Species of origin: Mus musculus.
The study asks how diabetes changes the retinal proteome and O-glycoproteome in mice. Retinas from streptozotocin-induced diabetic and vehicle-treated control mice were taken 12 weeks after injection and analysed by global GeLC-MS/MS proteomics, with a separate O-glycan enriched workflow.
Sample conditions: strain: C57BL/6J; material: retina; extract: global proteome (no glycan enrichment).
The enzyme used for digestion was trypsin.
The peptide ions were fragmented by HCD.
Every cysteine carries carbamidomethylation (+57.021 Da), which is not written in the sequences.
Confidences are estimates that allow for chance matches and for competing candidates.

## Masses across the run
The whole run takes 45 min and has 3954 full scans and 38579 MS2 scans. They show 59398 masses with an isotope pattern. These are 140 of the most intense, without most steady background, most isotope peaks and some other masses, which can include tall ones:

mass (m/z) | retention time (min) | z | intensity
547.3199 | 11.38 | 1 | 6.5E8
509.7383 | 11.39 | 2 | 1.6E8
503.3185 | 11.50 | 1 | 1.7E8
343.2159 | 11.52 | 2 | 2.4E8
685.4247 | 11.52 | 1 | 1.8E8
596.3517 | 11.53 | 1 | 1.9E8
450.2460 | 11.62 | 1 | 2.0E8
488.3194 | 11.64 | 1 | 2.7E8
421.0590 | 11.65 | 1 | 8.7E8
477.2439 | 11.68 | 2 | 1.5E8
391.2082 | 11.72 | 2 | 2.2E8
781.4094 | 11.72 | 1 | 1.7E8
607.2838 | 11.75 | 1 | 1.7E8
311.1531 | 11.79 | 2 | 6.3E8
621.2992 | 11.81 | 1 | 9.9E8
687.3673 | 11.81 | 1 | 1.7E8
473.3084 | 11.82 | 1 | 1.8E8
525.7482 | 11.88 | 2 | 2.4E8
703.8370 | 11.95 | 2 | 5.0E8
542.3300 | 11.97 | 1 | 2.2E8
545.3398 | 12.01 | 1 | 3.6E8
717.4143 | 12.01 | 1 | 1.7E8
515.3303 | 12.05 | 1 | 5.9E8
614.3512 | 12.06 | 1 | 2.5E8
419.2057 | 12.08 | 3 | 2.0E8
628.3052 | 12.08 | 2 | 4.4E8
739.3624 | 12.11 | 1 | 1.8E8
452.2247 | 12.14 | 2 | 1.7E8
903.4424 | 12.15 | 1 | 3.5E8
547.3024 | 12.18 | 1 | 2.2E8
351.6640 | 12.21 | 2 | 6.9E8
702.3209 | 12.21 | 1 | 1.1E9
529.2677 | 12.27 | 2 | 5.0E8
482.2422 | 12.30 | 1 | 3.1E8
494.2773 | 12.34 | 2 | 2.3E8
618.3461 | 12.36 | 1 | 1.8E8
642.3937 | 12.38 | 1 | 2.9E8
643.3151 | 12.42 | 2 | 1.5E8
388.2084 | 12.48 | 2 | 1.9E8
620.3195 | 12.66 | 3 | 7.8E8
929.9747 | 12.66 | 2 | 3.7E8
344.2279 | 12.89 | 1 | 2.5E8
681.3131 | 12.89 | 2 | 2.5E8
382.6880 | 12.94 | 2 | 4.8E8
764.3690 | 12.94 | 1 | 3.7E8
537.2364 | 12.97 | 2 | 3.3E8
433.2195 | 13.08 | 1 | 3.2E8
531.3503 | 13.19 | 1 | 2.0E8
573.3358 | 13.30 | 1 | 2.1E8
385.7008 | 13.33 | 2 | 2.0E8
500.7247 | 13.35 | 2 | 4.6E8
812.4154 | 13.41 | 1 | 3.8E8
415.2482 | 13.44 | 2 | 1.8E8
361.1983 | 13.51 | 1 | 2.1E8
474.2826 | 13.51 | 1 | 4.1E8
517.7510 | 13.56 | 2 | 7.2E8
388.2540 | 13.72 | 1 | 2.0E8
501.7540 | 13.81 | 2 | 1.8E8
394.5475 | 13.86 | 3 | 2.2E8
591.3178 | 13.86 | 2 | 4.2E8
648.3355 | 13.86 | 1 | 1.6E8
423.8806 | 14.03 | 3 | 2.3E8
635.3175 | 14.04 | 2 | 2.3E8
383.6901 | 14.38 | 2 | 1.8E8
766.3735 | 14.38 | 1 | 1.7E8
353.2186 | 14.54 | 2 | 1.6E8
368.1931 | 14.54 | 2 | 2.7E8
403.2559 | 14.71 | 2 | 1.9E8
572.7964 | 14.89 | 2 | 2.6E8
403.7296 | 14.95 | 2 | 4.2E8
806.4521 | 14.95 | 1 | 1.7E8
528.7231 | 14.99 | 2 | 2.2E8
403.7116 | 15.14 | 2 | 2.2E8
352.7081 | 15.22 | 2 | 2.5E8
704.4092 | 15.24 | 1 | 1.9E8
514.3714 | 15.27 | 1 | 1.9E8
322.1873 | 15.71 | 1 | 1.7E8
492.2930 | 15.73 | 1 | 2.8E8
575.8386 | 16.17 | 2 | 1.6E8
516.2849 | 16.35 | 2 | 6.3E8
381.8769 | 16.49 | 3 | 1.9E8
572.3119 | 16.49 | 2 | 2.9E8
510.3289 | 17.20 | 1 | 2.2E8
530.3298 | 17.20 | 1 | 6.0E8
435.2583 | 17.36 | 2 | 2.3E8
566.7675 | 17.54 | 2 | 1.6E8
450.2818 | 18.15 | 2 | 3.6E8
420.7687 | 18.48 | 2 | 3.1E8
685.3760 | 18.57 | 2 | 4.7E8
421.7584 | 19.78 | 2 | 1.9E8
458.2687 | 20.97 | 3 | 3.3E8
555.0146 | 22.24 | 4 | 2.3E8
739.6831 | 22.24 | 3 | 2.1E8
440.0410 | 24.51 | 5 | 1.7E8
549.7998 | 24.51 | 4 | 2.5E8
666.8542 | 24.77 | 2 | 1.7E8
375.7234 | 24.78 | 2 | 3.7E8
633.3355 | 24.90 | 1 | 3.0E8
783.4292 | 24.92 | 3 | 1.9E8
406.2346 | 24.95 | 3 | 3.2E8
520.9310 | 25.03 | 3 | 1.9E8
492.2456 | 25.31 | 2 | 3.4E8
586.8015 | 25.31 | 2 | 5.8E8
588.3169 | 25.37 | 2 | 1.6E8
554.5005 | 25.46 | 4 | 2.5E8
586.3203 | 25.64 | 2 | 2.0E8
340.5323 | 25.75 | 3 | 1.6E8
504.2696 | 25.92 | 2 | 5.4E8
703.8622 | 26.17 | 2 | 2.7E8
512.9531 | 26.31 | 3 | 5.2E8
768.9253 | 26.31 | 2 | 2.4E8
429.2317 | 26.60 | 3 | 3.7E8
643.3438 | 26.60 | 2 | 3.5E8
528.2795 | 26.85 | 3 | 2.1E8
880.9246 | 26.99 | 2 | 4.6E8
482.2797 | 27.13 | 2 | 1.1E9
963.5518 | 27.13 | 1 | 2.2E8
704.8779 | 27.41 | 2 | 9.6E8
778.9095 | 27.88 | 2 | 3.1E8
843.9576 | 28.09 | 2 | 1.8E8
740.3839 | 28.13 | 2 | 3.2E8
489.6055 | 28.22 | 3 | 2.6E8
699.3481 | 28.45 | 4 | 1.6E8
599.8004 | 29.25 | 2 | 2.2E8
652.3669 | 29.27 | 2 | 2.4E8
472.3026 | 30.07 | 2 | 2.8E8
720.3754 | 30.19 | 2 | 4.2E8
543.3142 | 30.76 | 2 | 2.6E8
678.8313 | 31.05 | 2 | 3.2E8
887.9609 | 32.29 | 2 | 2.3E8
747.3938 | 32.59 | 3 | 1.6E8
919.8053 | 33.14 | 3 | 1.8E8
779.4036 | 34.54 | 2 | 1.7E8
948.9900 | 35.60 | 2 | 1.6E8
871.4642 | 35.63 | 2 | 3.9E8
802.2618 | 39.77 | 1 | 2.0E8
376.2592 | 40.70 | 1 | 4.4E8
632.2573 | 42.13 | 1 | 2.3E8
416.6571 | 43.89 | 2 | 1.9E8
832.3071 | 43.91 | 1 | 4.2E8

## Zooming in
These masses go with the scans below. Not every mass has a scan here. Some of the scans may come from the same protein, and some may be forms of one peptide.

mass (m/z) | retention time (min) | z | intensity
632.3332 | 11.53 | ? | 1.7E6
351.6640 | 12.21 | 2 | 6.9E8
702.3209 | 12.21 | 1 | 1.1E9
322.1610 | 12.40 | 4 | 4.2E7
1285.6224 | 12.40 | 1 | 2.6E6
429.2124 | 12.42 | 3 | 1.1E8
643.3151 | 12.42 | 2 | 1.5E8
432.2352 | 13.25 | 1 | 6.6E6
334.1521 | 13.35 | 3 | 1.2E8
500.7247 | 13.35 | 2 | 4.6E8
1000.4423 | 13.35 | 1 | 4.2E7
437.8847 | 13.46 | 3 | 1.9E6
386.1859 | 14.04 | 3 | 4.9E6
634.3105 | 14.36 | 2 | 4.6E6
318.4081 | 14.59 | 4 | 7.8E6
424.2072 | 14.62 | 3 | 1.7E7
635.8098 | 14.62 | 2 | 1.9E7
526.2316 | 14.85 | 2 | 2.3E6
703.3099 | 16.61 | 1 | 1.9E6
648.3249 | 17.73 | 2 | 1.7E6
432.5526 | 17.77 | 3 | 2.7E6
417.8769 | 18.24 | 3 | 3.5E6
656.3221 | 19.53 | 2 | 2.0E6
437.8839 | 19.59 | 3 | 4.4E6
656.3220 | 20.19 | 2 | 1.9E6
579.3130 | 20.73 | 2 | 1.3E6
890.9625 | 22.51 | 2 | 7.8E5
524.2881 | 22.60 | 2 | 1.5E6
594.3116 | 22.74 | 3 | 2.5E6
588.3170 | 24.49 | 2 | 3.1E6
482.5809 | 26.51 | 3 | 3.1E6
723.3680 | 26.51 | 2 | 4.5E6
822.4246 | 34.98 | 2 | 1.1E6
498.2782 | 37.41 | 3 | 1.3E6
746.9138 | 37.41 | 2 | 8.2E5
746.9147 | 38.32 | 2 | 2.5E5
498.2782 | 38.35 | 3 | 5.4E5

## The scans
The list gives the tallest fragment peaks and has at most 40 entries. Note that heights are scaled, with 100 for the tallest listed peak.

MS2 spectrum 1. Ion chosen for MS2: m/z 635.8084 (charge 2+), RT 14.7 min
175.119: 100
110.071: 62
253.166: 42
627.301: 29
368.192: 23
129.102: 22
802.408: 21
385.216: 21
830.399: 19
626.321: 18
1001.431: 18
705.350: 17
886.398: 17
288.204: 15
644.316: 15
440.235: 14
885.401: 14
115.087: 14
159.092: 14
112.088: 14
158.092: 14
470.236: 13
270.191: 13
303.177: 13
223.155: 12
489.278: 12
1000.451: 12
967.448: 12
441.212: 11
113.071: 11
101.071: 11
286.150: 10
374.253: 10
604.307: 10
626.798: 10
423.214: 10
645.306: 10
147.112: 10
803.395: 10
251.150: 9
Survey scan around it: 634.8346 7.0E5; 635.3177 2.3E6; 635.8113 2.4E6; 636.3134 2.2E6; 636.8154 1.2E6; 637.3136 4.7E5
Best candidate: IRDMQWHQ(deam)R [possible]; alternatively IRDMQ(deam)WHQR [unlikely]; alternatively IRDMQWHQR as its M+1 isotope [unlikely]
Protein: Beta-crystallin B2 (Crybb2, P62696)
Peak annotations for the first candidate: 175.119 = y1; 441.212 = y3; 627.301 = y4; 886.398 = y6; 1001.431 = y7; 270.191 = b2; 385.216 = b3; 644.316 = b5; 830.399 = b6; 967.448 = b7; 158.092 = y1-NH3; 286.150 = y2-H2O; 253.166 = b2-NH3; 368.192 = b3-NH3; 626.798 = prec-H2O²⁺; 101.071 = Q immonium; 110.071 = H immonium; 112.088 = R-NH3 immonium; 159.092 = W immonium

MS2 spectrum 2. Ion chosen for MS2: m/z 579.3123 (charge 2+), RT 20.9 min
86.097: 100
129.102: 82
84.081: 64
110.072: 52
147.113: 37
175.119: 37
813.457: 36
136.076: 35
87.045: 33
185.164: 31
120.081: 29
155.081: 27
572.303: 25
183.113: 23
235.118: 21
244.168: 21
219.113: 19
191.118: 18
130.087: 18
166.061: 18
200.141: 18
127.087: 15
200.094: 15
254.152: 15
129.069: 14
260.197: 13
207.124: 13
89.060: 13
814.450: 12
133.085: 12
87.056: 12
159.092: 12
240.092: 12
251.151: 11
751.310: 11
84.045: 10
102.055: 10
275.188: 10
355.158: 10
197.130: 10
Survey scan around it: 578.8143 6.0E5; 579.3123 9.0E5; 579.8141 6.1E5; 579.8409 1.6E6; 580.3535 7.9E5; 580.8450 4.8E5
Best candidate: IVGWYHTGPK [possible]
Protein: 26S proteasome non-ATPase regulatory subunit 7 (Psmd7, P26516), if the peptide is right
Peak annotations: 147.113 = y1; 244.168 = y2; 129.102 = y1-H2O; 130.087 = y1-NH3; 185.164 = a2; 84.081 = K-NH3 immonium; 86.097 = L/I immonium; 110.072 = H immonium; 136.076 = Y immonium; 159.092 = W immonium

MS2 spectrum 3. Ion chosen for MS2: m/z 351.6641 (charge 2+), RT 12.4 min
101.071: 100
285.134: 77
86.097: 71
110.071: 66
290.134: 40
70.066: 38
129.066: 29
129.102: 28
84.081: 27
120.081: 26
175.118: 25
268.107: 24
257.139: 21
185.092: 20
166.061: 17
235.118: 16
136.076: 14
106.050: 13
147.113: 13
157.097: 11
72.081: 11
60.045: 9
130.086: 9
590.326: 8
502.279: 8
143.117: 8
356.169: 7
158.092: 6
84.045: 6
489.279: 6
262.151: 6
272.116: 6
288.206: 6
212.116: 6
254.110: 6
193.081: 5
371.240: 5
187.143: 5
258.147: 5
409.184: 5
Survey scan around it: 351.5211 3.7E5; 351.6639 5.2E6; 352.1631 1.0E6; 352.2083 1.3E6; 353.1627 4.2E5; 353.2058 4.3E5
Best candidate: GAFHPSS [probable]
Protein: Beta-crystallin B2 (Crybb2, P62696)
Peak annotations: 106.050 = y1; 193.081 = y2; 290.134 = y3; 129.066 = b2; 409.184 = y4-H2O; 101.071 = a2; 356.169 = internal AFH; 60.045 = S immonium; 70.066 = P immonium; 110.071 = H immonium; 120.081 = F immonium

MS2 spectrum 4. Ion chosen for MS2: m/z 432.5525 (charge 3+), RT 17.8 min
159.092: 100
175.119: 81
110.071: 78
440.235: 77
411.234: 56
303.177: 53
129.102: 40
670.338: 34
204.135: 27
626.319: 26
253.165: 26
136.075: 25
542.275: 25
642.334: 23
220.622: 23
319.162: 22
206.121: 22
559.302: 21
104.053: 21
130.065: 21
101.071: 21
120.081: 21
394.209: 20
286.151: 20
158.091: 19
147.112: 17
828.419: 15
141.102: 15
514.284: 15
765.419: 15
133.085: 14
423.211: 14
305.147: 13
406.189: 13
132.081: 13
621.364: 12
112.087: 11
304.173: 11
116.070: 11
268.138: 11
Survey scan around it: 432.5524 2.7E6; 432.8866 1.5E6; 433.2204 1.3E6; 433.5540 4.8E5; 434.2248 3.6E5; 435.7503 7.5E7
Best candidate: (+26)-IRDMQWHQR [probable]
Protein: Beta-crystallin B2 (Crybb2, P62696)
Peak annotations: 175.119 = y1; 303.177 = y2; 440.235 = y3; 220.622 = y3²⁺; 626.319 = y4; 411.234 = b3; 206.121 = b3²⁺; 542.275 = b4; 670.338 = b5; 158.091 = y1-NH3; 286.151 = y2-NH3; 423.211 = y3-NH3; 305.147 = y4-NH3²⁺; 394.209 = b3-NH3; 514.284 = a4; 642.334 = a5; 101.071 = Q immonium; 104.053 = M immonium; 110.071 = H immonium; 112.087 = R-NH3 immonium; 159.092 = W immonium

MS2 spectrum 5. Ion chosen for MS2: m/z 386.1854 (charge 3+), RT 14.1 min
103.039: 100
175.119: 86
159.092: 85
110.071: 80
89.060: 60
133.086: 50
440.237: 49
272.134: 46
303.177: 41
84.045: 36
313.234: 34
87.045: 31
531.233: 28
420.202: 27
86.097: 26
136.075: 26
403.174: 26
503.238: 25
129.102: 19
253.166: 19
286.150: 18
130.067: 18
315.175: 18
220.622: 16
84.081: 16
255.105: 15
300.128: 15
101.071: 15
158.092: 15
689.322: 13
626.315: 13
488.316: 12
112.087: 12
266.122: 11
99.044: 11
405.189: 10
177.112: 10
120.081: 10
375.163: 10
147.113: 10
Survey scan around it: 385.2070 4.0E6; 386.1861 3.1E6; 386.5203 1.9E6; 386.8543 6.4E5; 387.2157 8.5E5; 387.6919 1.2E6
Relative to scan 4, this peptide measures about 139.10 Da lighter. Shared peaks include scan 4's y1, y2, y3, y3²⁺ and y4. Shifted by that mass: scan 4's b3 to 272.134 (b2 here), b4 to 403.174 (b3 here), b5 to 531.233 (b4 here).
Best candidate: RDMQWHQR [confident]
Protein: Beta-crystallin B2 (Crybb2, P62696)
Peak annotations: 175.119 = y1; 303.177 = y2; 440.237 = y3; 220.622 = y3²⁺; 626.315 = y4; 272.134 = b2; 403.174 = b3; 531.233 = b4; 266.122 = b4²⁺; 158.092 = y1-NH3; 286.150 = y2-NH3; 255.105 = b2-NH3; 503.238 = a4; 84.045 = Q-NH3 immonium; 101.071 = Q immonium; 110.071 = H immonium; 112.087 = R-NH3 immonium; 159.092 = W immonium

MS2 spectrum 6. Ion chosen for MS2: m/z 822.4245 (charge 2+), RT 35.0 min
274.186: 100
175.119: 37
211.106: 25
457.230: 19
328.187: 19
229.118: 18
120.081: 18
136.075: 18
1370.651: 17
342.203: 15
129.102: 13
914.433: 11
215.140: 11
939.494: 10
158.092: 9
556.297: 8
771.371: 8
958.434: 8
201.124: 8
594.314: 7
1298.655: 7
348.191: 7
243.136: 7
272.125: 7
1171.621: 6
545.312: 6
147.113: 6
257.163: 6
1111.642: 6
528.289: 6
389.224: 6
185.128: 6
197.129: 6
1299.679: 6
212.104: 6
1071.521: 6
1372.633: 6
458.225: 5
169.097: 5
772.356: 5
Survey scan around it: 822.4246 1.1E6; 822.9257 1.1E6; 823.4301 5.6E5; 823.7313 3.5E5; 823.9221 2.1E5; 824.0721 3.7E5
Best candidate: (ac)-SVLDVLWEDRDVR [probable]
Protein: BBSome complex member BBS5 (Bbs5, Q9CZQ9)
Peak annotations: 175.119 = y1; 274.186 = y2; 545.312 = y4; 594.314 = y9²⁺; 229.118 = b2; 342.203 = b3; 457.230 = b4; 556.297 = b5; 1370.651 = b11; 158.092 = y1-NH3; 257.163 = y2-NH3; 528.289 = y4-NH3; 771.371 = y6-H2O; 772.356 = y6-NH3; 958.434 = y7-NH3; 1071.521 = y8-NH3; 211.106 = b2-H2O; 201.124 = a2; 328.187 = internal VLD

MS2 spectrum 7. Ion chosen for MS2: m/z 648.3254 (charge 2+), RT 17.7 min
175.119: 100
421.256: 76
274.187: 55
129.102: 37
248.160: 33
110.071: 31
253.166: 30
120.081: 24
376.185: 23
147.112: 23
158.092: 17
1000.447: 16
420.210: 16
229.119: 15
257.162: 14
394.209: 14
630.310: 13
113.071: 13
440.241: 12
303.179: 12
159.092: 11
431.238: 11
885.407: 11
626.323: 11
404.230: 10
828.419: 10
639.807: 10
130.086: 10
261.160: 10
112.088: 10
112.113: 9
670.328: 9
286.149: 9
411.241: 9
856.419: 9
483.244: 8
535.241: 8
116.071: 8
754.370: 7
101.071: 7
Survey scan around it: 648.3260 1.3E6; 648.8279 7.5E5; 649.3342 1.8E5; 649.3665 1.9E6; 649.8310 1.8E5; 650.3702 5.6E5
Same neutral mass as scan 4, at another charge and at about the same time. Recurring here: scan 4's b3, b5, y1, y2, y3 and y4.
Best candidate: (+26)-IRDMQWHQR [likely]
Protein: Beta-crystallin B2 (Crybb2, P62696), if the peptide is right
Peak annotations: 175.119 = y1; 303.179 = y2; 440.241 = y3; 626.323 = y4; 754.370 = y5; 885.407 = y6; 1000.447 = y7; 411.241 = b3; 670.328 = b5; 856.419 = b6; 158.092 = y1-NH3; 286.149 = y2-NH3; 394.209 = b3-NH3; 112.113 = a1; 828.419 = a6; 639.807 = prec-NH3²⁺; 101.071 = Q immonium; 110.071 = H immonium; 112.088 = R-NH3 immonium; 159.092 = W immonium

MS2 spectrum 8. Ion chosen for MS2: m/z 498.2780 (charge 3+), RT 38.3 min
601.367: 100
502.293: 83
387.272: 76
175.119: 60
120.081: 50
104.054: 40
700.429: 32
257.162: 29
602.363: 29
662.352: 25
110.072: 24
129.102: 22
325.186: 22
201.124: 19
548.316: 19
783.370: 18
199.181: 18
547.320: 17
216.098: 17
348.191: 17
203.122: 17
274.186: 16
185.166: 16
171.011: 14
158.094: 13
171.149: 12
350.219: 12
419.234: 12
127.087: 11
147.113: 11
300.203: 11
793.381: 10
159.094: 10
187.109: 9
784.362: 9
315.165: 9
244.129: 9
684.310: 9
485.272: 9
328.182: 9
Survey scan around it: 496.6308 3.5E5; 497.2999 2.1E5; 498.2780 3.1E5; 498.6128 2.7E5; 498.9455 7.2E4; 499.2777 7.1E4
Best candidate: DKSFLAMVVDIVR [confident]
Protein: Pyridoxal kinase (Pdxk, Q8K183)
Peak annotations: 175.119 = y1; 274.186 = y2; 387.272 = y3; 502.293 = y4; 601.367 = y5; 700.429 = y6; 244.129 = b2; 662.352 = b6; 793.381 = b7; 158.094 = y1-NH3; 257.162 = y2-NH3; 485.272 = y4-NH3; 348.191 = internal SFL; 104.054 = M immonium; 120.081 = F immonium

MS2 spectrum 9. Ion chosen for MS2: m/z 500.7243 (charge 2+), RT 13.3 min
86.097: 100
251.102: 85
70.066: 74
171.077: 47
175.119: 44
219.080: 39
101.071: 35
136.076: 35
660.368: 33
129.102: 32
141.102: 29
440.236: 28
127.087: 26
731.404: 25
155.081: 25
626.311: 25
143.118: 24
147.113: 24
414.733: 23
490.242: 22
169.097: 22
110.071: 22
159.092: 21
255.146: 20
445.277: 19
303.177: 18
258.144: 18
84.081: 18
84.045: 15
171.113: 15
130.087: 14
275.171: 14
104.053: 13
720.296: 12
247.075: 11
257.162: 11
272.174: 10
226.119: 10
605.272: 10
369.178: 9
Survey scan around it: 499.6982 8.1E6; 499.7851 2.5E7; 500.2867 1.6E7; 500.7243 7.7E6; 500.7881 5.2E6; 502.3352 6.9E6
Compared with scan 5, the neutral mass is about 156.10 Da lighter. Shared peaks include that scan's y1, y2, y3 and y4. Shifted by that mass: scan 5's b3 to 247.075 (b2 here).
Best candidate: DMQWHQR [confident]
Protein: Beta-crystallin B2 (Crybb2, P62696)
Peak annotations: 175.119 = y1; 303.177 = y2; 440.236 = y3; 626.311 = y4; 247.075 = b2; 369.178 = y5-NH3²⁺; 219.080 = a2; 84.045 = Q-NH3 immonium; 101.071 = Q immonium; 104.053 = M immonium; 110.071 = H immonium; 159.092 = W immonium

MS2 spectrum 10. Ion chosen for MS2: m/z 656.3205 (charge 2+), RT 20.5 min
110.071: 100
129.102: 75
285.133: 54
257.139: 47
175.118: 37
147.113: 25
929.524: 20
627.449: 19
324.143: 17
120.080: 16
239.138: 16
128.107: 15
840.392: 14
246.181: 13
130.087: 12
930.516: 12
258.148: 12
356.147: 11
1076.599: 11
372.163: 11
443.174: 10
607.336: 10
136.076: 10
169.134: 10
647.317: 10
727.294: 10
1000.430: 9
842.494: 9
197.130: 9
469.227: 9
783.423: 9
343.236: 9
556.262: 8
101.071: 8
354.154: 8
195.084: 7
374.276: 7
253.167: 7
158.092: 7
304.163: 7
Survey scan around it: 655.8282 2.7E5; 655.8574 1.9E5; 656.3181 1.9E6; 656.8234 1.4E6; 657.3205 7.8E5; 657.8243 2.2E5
Best candidate: unidentified

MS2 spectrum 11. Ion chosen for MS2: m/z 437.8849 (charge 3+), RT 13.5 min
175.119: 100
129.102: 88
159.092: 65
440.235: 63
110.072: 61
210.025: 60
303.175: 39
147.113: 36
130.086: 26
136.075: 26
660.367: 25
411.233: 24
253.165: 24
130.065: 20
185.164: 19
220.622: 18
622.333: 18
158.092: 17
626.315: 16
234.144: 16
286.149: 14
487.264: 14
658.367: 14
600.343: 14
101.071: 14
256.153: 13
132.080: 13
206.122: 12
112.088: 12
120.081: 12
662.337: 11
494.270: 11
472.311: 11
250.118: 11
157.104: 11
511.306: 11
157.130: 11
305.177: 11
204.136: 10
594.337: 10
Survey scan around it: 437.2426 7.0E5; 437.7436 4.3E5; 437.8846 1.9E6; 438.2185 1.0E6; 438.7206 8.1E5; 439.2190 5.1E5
Relative to scan 4, the neutral mass is about 16.00 Da heavier. The peaks in common include that scan's b3, b3²⁺, y1, y2, y3, y3²⁺ and y4.
Best candidate: (+26)-IRDM(ox)QWHQR [likely]
Protein: Beta-crystallin B2 (Crybb2, P62696), if the peptide is right
Peak annotations: 175.119 = y1; 303.175 = y2; 440.235 = y3; 220.622 = y3²⁺; 626.315 = y4; 411.233 = b3; 206.122 = b3²⁺; 158.092 = y1-NH3; 286.149 = y2-NH3; 494.270 = b4-CH4SO; 622.333 = b5-CH4SO; 101.071 = Q immonium; 110.072 = H immonium; 112.088 = R-NH3 immonium; 159.092 = W immonium

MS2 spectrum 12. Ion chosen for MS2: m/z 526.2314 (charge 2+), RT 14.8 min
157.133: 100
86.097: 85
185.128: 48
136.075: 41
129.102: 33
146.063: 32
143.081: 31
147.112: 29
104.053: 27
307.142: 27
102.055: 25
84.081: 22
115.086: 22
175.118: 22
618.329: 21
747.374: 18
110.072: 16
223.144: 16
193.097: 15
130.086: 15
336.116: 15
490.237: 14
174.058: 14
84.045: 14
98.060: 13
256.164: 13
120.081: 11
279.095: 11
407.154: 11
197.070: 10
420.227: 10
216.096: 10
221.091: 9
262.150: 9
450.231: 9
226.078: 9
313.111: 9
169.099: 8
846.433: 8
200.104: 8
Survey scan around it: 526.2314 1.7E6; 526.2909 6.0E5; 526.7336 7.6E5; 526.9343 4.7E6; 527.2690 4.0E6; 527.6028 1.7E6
Best candidate: (ac)-MENSQLCK [possible]
Protein: Heterogeneous nuclear ribonucleoprotein A0 (Hnrnpa0, Q9CX86), if the peptide is right
Peak annotations: 147.112 = y1; 307.142 = y2; 420.227 = y3; 174.058 = b1; 129.102 = y1-H2O; 130.086 = y1-NH3; 146.063 = a1; 84.045 = E-H2O immonium; 84.081 = K-NH3 immonium; 86.097 = L/I immonium; 102.055 = E immonium; 104.053 = M immonium

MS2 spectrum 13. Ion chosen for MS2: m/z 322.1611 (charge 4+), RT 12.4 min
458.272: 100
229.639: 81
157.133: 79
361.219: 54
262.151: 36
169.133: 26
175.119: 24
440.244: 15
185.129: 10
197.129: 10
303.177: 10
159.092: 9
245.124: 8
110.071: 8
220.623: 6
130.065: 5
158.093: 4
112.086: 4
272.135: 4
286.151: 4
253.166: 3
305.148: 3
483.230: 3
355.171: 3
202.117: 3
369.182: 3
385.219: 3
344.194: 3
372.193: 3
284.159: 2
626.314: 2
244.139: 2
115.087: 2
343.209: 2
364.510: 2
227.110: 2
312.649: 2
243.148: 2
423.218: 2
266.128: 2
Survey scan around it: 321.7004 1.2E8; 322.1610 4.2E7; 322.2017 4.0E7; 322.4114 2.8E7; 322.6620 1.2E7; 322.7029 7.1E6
Against scan 4, the neutral mass is about 10.02 Da lighter. Shared peaks include that scan's y1, y2, y3²⁺ and y4.
Best candidate: IRDM(ox)QWHQR [confident]
Protein: Beta-crystallin B2 (Crybb2, P62696)
Peak annotations: 175.119 = y1; 303.177 = y2; 220.623 = y3²⁺; 626.314 = y4; 385.219 = b3; 158.093 = y1-NH3; 286.151 = y2-NH3; 305.148 = y4-NH3²⁺; 369.182 = y5-NH3²⁺; 253.166 = b2-NH3; 483.230 = b7-H2O²⁺; 110.071 = H immonium; 112.086 = R-NH3 immonium; 159.092 = W immonium

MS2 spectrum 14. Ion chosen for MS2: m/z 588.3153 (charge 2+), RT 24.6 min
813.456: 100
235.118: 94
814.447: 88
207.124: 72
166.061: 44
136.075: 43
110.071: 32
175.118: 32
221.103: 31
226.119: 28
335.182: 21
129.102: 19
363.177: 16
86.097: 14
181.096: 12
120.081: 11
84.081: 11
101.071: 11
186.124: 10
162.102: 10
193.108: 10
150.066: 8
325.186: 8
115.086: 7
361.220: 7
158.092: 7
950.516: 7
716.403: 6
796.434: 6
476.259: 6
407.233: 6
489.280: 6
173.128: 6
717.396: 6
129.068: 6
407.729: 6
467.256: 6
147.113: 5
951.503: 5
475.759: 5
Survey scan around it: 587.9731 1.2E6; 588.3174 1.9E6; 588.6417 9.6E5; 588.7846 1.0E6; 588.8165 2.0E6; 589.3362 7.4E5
Best candidate: GAPHPQVQSVR [confident]
Protein: Beta-crystallin B2 (Crybb2, P62696)
Peak annotations: 175.118 = y1; 361.220 = y3; 489.280 = y4; 716.403 = y6; 813.456 = y7; 407.233 = y7²⁺; 950.516 = y8; 475.759 = y8²⁺; 129.068 = b2; 226.119 = b3; 363.177 = b4; 158.092 = y1-NH3; 796.434 = y7-NH3; 101.071 = a2; 335.182 = a4; 325.186 = internal PQV; 110.071 = H immonium

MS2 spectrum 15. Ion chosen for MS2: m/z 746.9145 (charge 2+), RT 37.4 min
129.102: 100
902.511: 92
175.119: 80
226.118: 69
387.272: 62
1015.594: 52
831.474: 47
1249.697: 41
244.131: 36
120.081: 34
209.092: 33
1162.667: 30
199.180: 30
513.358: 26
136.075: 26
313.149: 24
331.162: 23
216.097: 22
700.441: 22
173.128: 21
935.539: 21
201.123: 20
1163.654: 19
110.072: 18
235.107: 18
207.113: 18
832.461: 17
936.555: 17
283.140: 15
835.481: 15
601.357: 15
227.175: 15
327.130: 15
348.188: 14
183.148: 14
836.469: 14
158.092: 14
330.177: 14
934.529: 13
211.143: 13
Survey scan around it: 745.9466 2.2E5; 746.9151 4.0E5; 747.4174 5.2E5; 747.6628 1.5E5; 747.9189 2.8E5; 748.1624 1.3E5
Same neutral mass as scan 8, at another charge. Recurring here: that scan's b2, y1, y3 and y6.
Best candidate: DKSFLAMVVDIVR [confident]
Protein: Pyridoxal kinase (Pdxk, Q8K183)
Peak annotations: 175.119 = y1; 387.272 = y3; 700.441 = y6; 831.474 = y7; 902.511 = y8; 1015.594 = y9; 1162.667 = y10; 1249.697 = y11; 244.131 = b2; 331.162 = b3; 158.092 = y1-NH3; 226.118 = b2-H2O; 313.149 = b3-H2O; 207.113 = internal SF-CO; 235.107 = internal SF; 120.081 = F immonium

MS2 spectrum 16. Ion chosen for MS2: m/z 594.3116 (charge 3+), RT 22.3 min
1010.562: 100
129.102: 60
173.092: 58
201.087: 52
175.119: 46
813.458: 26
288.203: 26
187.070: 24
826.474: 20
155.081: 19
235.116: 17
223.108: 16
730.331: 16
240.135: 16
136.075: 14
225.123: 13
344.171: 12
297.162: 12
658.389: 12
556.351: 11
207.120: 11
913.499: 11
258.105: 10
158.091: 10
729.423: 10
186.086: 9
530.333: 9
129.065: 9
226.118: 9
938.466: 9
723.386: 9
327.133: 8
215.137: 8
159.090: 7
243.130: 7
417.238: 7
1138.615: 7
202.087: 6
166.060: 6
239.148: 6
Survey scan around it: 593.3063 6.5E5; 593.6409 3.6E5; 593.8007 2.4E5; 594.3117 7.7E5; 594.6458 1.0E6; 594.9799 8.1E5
Best candidate: AEAGEGQKPSPAQLELR [confident]
Protein: Pyridoxal kinase (Pdxk, Q8K183)
Peak annotations: 175.119 = y1; 288.203 = y2; 417.238 = y3; 530.333 = y4; 658.389 = y5; 729.423 = y6; 826.474 = y7; 913.499 = y8; 1010.562 = y9; 201.087 = b2; 158.091 = y1-NH3; 173.092 = a2; 129.065 = internal AG; 186.086 = internal GQ; 187.070 = internal GE

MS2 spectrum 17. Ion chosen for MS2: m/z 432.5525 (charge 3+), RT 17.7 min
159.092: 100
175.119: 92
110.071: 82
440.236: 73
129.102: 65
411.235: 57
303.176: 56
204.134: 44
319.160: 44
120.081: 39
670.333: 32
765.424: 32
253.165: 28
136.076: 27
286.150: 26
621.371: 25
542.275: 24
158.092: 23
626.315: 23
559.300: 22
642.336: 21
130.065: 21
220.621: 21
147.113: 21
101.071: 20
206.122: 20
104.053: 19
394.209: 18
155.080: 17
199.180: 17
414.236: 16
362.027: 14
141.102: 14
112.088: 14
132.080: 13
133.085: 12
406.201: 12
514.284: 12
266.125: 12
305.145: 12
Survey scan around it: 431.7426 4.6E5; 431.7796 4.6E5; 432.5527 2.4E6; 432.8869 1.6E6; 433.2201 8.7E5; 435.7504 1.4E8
The same precursor as scan 4 and at about the same time. Shared peaks include that scan's b3²⁺, b4, b5, y1, y2, y3, y3²⁺ and y4.
Best candidate: (+26)-IRDMQWHQR [probable]
Protein: Beta-crystallin B2 (Crybb2, P62696)
Peak annotations: 175.119 = y1; 303.176 = y2; 440.236 = y3; 220.621 = y3²⁺; 626.315 = y4; 411.235 = b3; 206.122 = b3²⁺; 542.275 = b4; 670.333 = b5; 158.092 = y1-NH3; 286.150 = y2-NH3; 305.145 = y4-NH3²⁺; 394.209 = b3-NH3; 642.336 = a5; 266.125 = internal HQ; 101.071 = Q immonium; 104.053 = M immonium; 110.071 = H immonium; 112.088 = R-NH3 immonium; 159.092 = W immonium

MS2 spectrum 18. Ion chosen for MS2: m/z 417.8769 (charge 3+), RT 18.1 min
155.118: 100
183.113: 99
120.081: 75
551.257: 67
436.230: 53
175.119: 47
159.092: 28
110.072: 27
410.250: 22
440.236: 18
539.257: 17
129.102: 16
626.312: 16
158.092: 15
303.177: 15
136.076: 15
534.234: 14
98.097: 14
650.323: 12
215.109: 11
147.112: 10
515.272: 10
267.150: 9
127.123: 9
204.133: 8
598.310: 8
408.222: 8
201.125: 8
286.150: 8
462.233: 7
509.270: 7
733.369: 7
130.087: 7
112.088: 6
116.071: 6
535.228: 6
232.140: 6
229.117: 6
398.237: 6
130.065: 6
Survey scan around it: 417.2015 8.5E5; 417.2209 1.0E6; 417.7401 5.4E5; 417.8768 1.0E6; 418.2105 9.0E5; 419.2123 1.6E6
Compared with scan 4, the neutral mass is about 44.03 Da lighter. Recurring here: that scan's y1, y2 and y3. Moved by the same mass: scan 4's b5 to 626.312.
Best candidate: IRD(-h2o)MQWHQR [likely]
Protein: Beta-crystallin B2 (Crybb2, P62696), if the peptide is right
Peak annotations: 175.119 = y1; 303.177 = y2; 440.236 = y3; 626.312 = b5; 539.257 = b8²⁺; 158.092 = y1-NH3; 286.150 = y2-NH3; 598.310 = a5; 110.072 = H immonium; 112.088 = R-NH3 immonium; 159.092 = W immonium

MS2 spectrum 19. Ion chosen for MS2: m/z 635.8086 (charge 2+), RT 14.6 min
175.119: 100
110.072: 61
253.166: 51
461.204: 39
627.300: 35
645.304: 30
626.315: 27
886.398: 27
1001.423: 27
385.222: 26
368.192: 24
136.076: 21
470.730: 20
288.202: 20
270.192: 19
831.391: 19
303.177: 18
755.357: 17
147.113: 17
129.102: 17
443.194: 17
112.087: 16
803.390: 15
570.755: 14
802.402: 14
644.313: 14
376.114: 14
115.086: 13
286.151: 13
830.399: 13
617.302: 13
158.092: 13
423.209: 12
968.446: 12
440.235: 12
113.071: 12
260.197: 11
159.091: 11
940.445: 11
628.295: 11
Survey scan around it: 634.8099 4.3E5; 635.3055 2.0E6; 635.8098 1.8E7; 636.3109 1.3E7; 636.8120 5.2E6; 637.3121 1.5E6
Relative to scan 13, the neutral mass is about 15.01 Da lighter. Shared peaks include scan 13's b3, y1, y2 and y4.
Best candidate: IRDMQ(deam)WHQR [confident]
Protein: Beta-crystallin B2 (Crybb2, P62696)
Peak annotations: 175.119 = y1; 303.177 = y2; 440.235 = y3; 626.315 = y4; 755.357 = y5; 886.398 = y6; 1001.423 = y7; 270.192 = b2; 385.222 = b3; 645.304 = b5; 968.446 = b7; 158.092 = y1-NH3; 286.151 = y2-NH3; 423.209 = y3-NH3; 570.755 = y8-NH3²⁺; 253.166 = b2-NH3; 368.192 = b3-NH3; 940.445 = a7; 627.300 = prec-NH3²⁺; 376.114 = internal DMQ(deam); 110.072 = H immonium; 112.087 = R-NH3 immonium; 159.091 = W immonium

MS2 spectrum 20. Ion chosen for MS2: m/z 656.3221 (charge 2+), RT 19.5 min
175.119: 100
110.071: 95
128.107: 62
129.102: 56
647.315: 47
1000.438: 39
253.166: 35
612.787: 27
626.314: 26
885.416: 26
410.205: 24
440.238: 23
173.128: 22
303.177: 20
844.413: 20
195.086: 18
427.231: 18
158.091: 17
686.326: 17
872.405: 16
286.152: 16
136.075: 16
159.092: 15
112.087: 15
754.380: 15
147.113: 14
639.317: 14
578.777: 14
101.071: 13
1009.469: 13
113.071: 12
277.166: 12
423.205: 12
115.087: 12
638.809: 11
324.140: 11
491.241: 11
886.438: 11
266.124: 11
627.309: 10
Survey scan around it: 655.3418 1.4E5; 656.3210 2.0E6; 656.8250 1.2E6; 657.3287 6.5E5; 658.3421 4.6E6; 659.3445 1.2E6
Relative to scan 4, the neutral mass is about 15.99 Da heavier. The peaks in common include scan 4's y1, y2, y3 and y4. Shifted by that mass: scan 4's b3 to 427.231, b5 to 686.326.
Best candidate: (ac)-IRDMQWHQR [probable]
Protein: Beta-crystallin B2 (Crybb2, P62696)
Peak annotations: 175.119 = y1; 303.177 = y2; 440.238 = y3; 626.314 = y4; 754.380 = y5; 885.416 = y6; 1000.438 = y7; 578.777 = y8²⁺; 427.231 = b3; 686.326 = b5; 872.405 = b6; 1009.469 = b7; 158.091 = y1-NH3; 286.152 = y2-NH3; 423.205 = y3-NH3; 410.205 = b3-NH3; 128.107 = a1; 844.413 = a6; 647.315 = prec-H2O²⁺; 266.124 = internal HQ; 101.071 = Q immonium; 110.071 = H immonium; 112.087 = R-NH3 immonium; 159.092 = W immonium

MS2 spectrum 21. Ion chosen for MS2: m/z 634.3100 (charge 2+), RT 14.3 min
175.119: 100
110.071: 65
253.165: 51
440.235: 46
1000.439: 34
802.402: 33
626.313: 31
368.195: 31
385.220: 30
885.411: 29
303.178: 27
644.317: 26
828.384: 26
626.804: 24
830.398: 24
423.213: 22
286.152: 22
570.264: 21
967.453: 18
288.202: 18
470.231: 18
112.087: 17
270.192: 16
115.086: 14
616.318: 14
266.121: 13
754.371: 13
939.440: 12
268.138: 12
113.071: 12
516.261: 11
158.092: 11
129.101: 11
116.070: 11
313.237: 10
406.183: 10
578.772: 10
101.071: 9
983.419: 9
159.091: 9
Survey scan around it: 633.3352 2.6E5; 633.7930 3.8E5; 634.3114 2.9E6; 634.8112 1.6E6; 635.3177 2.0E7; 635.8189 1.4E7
Against scan 13, the neutral mass is about 18.01 Da lighter. Shared peaks include scan 13's y1, y2 and y4.
Best candidate: IRD(-h2o)M(ox)QWHQR [likely]
Protein: Beta-crystallin B2 (Crybb2, P62696), if the peptide is right
Peak annotations: 175.119 = y1; 303.178 = y2; 440.235 = y3; 626.313 = y4; 754.371 = y5; 270.192 = b2; 828.384 = b6; 158.092 = y1-NH3; 286.152 = y2-NH3; 423.213 = y3-NH3; 253.165 = b2-NH3; 406.183 = b6-NH3²⁺; 101.071 = Q immonium; 110.071 = H immonium; 112.087 = R-NH3 immonium; 159.091 = W immonium

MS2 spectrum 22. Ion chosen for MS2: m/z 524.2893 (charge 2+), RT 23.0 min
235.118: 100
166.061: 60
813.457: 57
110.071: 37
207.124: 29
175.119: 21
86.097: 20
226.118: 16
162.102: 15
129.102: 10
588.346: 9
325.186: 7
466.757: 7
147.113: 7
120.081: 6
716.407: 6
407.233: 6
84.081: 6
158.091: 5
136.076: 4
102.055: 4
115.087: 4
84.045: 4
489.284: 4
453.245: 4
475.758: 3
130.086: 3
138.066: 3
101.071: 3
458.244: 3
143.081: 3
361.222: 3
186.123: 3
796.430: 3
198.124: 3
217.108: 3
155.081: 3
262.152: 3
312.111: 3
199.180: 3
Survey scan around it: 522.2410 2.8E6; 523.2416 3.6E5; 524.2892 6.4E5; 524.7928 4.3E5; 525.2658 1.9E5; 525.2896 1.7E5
Compared with scan 14, the neutral mass is about 128.05 Da lighter. Shared peaks include that scan's y1, y3, y6, y7, y7²⁺ and y8²⁺. Moved by the same mass: that scan's b4 to 235.118 (b2 here).
Best candidate: PHPQVQSVR [confident]
Protein: Beta-crystallin B2 (Crybb2, P62696)
Peak annotations: 175.119 = y1; 361.222 = y3; 588.346 = y5; 716.407 = y6; 813.457 = y7; 407.233 = y7²⁺; 475.758 = y8²⁺; 235.118 = b2; 158.091 = y1-NH3; 796.430 = y7-NH3; 466.757 = y8-H2O²⁺; 217.108 = b2-H2O; 207.124 = a2; 198.124 = internal PQ-CO; 226.118 = internal PQ; 325.186 = internal PQV; 453.245 = internal PQVQ; 84.045 = Q-NH3 immonium; 101.071 = Q immonium; 110.071 = H immonium

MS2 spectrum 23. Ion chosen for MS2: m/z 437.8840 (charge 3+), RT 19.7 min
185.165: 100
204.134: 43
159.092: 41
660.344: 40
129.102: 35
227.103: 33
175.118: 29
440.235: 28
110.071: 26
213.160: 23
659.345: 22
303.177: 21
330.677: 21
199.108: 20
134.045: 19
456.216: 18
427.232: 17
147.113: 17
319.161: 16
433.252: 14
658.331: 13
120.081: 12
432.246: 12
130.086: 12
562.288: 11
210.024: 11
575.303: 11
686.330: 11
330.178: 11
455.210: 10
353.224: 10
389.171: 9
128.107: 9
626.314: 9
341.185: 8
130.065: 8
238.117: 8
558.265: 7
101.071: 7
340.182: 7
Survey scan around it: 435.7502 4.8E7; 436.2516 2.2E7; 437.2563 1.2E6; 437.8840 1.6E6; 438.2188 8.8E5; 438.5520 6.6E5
Same neutral mass as scan 20, in a different charge state and at about the same time. The peaks in common include that scan's b3, b5, y1, y2, y3 and y4.
Best candidate: (ac)-IRDMQWHQR [likely]
Protein: Beta-crystallin B2 (Crybb2, P62696), if the peptide is right
Peak annotations: 175.118 = y1; 303.177 = y2; 440.235 = y3; 626.314 = y4; 427.232 = b3; 558.265 = b4; 686.330 = b5; 128.107 = a1; 658.331 = a5; 101.071 = Q immonium; 110.071 = H immonium; 159.092 = W immonium

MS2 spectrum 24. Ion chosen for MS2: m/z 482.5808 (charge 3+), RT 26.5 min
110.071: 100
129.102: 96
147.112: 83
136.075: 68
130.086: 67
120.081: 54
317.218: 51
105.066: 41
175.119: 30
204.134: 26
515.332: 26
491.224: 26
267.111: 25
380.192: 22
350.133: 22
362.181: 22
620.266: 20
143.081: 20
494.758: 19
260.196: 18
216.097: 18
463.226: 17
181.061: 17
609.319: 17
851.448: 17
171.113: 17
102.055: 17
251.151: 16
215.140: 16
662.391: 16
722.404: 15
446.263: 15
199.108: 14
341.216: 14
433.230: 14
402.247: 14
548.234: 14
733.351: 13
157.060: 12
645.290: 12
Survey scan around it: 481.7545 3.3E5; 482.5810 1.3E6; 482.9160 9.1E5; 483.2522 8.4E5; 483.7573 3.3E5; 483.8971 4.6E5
Best candidate: SQELHELYEGLK [confident]
Protein: Pyridoxal kinase (Pdxk, Q8K183)
Peak annotations: 147.112 = y1; 260.196 = y2; 317.218 = y3; 446.263 = y4; 609.319 = y5; 722.404 = y6; 851.448 = y7; 494.758 = y8²⁺; 216.097 = b2; 129.102 = y1-H2O; 130.086 = y1-NH3; 171.113 = internal GL; 251.151 = internal LH; 350.133 = internal YEG; 362.181 = internal ELH-H2O; 380.192 = internal ELH; 102.055 = E immonium; 110.071 = H immonium; 136.075 = Y immonium

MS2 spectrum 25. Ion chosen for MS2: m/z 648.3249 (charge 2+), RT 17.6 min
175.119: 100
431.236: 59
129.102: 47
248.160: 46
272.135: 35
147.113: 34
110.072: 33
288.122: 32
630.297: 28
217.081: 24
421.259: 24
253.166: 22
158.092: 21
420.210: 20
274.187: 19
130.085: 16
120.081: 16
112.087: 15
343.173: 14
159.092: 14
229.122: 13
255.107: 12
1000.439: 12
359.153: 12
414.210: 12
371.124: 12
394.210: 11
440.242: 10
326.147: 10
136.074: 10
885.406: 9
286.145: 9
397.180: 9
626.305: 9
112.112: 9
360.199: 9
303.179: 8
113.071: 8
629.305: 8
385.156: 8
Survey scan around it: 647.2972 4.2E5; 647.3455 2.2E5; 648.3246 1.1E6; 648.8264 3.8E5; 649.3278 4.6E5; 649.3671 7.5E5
Same neutral mass as scan 4, in a different charge state and at about the same time. Shared peaks include scan 4's y1, y2, y3 and y4.
Best candidate: (+26)-IRDMQWHQR [likely]
Protein: Beta-crystallin B2 (Crybb2, P62696), if the peptide is right
Peak annotations: 175.119 = y1; 303.179 = y2; 440.242 = y3; 626.305 = y4; 885.406 = y6; 1000.439 = y7; 158.092 = y1-NH3; 286.145 = y2-NH3; 394.210 = b3-NH3; 112.112 = a1; 110.072 = H immonium; 112.087 = R-NH3 immonium; 159.092 = W immonium

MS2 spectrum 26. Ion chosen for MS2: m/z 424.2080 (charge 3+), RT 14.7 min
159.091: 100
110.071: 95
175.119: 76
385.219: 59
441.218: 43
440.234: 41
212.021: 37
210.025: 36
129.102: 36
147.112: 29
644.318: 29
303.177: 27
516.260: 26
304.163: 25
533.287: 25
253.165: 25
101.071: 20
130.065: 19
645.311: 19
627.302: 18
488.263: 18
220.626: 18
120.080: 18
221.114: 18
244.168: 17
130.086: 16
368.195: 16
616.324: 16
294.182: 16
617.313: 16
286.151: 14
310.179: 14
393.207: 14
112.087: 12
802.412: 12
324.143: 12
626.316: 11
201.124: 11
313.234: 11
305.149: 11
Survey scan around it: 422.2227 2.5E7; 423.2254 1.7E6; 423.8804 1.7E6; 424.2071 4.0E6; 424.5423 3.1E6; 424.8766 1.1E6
Best candidate: IRDMQWHQ(deam)R [possible]; alternatively IRDMQ(deam)WHQR [unlikely]
Protein: Beta-crystallin B2 (Crybb2, P62696)
Peak annotations for the first candidate: 175.119 = y1; 304.163 = y2; 441.218 = y3; 221.114 = y3²⁺; 627.302 = y4; 385.219 = b3; 516.260 = b4; 644.318 = b5; 286.151 = y2-H2O; 253.165 = b2-NH3; 368.195 = b3-NH3; 626.316 = b5-H2O; 488.263 = a4; 616.324 = a5; 324.143 = internal WH; 101.071 = Q immonium; 110.071 = H immonium; 112.087 = R-NH3 immonium; 159.091 = W immonium

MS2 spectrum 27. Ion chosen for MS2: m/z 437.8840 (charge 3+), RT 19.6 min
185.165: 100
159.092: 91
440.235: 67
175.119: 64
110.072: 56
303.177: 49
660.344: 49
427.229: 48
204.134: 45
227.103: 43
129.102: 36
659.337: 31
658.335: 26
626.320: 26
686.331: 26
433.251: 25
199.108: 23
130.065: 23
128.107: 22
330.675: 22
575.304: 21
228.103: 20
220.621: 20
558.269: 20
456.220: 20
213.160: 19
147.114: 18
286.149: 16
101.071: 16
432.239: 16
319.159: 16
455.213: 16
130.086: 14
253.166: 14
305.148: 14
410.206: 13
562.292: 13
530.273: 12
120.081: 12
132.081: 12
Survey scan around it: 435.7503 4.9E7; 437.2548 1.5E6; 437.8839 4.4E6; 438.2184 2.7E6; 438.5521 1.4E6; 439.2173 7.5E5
The same neutral mass as scan 20, at another charge and at about the same time. The peaks in common include scan 20's b3, b5, y1, y2, y3 and y4.
Best candidate: (ac)-IRDMQWHQR [likely]
Protein: Beta-crystallin B2 (Crybb2, P62696), if the peptide is right
Peak annotations: 175.119 = y1; 303.177 = y2; 440.235 = y3; 220.621 = y3²⁺; 626.320 = y4; 427.229 = b3; 558.269 = b4; 686.331 = b5; 286.149 = y2-NH3; 305.148 = y4-NH3²⁺; 410.206 = b3-NH3; 128.107 = a1; 530.273 = a4; 658.335 = a5; 101.071 = Q immonium; 110.072 = H immonium; 159.092 = W immonium

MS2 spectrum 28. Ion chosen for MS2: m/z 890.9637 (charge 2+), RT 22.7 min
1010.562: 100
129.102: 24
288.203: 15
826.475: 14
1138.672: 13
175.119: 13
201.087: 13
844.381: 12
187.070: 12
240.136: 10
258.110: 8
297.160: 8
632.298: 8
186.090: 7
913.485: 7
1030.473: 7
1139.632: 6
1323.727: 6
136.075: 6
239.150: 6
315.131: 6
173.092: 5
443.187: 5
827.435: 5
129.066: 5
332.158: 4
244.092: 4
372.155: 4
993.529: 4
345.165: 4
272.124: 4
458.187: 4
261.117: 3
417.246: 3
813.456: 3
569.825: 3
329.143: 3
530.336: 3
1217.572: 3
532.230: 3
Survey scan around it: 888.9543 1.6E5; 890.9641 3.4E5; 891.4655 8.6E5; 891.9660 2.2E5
The same neutral mass as scan 16, at another charge and at about the same time. Recurring here: that scan's b2, y1, y2, y3, y4, y7 and y9.
Best candidate: AEAGEGQKPSPAQLELR [confident]
Protein: Pyridoxal kinase (Pdxk, Q8K183)
Peak annotations: 175.119 = y1; 288.203 = y2; 417.246 = y3; 530.336 = y4; 826.475 = y7; 1010.562 = y9; 569.825 = y10²⁺; 1323.727 = y12; 201.087 = b2; 272.124 = b3; 329.143 = b4; 458.187 = b5; 993.529 = y9-NH3; 173.092 = a2; 129.066 = internal AG; 187.070 = internal GE; 244.092 = internal GEG; 258.110 = internal EAG; 315.131 = internal EGQ

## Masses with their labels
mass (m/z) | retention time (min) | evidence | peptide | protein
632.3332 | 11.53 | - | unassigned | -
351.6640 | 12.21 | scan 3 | GAFHPSS | Crybb2
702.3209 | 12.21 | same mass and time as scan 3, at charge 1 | GAFHPSS | Crybb2
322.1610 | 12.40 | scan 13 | IRDM(ox)QWHQR | Crybb2
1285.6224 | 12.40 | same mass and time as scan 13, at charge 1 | IRDM(ox)QWHQR | Crybb2
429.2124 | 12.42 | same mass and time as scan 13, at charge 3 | IRDM(ox)QWHQR | Crybb2
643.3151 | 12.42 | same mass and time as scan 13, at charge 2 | IRDM(ox)QWHQR | Crybb2
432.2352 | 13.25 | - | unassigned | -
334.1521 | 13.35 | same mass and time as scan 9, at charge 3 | DMQWHQR | Crybb2
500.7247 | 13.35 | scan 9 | DMQWHQR | Crybb2
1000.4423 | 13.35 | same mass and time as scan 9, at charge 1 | DMQWHQR | Crybb2
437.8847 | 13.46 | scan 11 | (+26)-IRDM(ox)QWHQR (uncertain) | Crybb2, if the peptide is right
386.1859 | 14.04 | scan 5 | RDMQWHQR | Crybb2
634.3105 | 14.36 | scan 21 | IRD(-h2o)M(ox)QWHQR (uncertain) | Crybb2, if the peptide is right
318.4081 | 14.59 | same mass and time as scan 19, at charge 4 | IRDMQ(deam)WHQR | Crybb2
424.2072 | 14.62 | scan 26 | IRDMQWHQ(deam)R (site uncertain) | Crybb2
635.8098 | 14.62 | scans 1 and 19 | IRDMQ(deam)WHQR | Crybb2
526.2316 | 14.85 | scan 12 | (ac)-MENSQLCK (uncertain) | Hnrnpa0, if the peptide is right
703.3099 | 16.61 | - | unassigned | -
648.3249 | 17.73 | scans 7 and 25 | (+26)-IRDMQWHQR (uncertain) | Crybb2, if the peptide is right
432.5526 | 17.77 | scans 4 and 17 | (+26)-IRDMQWHQR | Crybb2
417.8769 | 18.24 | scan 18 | IRD(-h2o)MQWHQR (uncertain) | Crybb2, if the peptide is right
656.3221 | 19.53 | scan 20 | (ac)-IRDMQWHQR | Crybb2
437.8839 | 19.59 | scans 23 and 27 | (ac)-IRDMQWHQR (uncertain) | Crybb2, if the peptide is right
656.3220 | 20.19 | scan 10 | unassigned | -
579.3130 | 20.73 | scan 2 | IVGWYHTGPK (uncertain) | Psmd7, if the peptide is right
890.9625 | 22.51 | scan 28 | AEAGEGQKPSPAQLELR | Pdxk
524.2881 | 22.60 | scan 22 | PHPQVQSVR | Crybb2
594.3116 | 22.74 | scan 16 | AEAGEGQKPSPAQLELR | Pdxk
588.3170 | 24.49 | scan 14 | GAPHPQVQSVR | Crybb2
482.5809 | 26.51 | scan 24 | SQELHELYEGLK | Pdxk
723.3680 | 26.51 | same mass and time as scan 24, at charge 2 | SQELHELYEGLK | Pdxk
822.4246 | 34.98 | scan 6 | (ac)-SVLDVLWEDRDVR | Bbs5
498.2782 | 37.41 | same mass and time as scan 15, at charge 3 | DKSFLAMVVDIVR | Pdxk
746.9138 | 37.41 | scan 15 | DKSFLAMVVDIVR | Pdxk
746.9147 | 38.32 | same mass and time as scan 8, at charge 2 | DKSFLAMVVDIVR | Pdxk
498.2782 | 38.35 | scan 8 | DKSFLAMVVDIVR | Pdxk

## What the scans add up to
- Scans 1, 3, 4, 5, 9, 13, 14, 17, 19, 20, 22 and 26: 6 peptides of Beta-crystallin B2 (Crybb2, P62696). These scans cover residues 178-188 and 190-205 of its 205 residues. Scans 7, 11, 18, 21, 23, 25 and 27 may belong here too.
- Scans 8, 15, 16, 24 and 28: 3 peptides of Pyridoxal kinase (Pdxk, Q8K183). These scans cover residues 59-70, 87-99 and 276-292 of its 312 residues.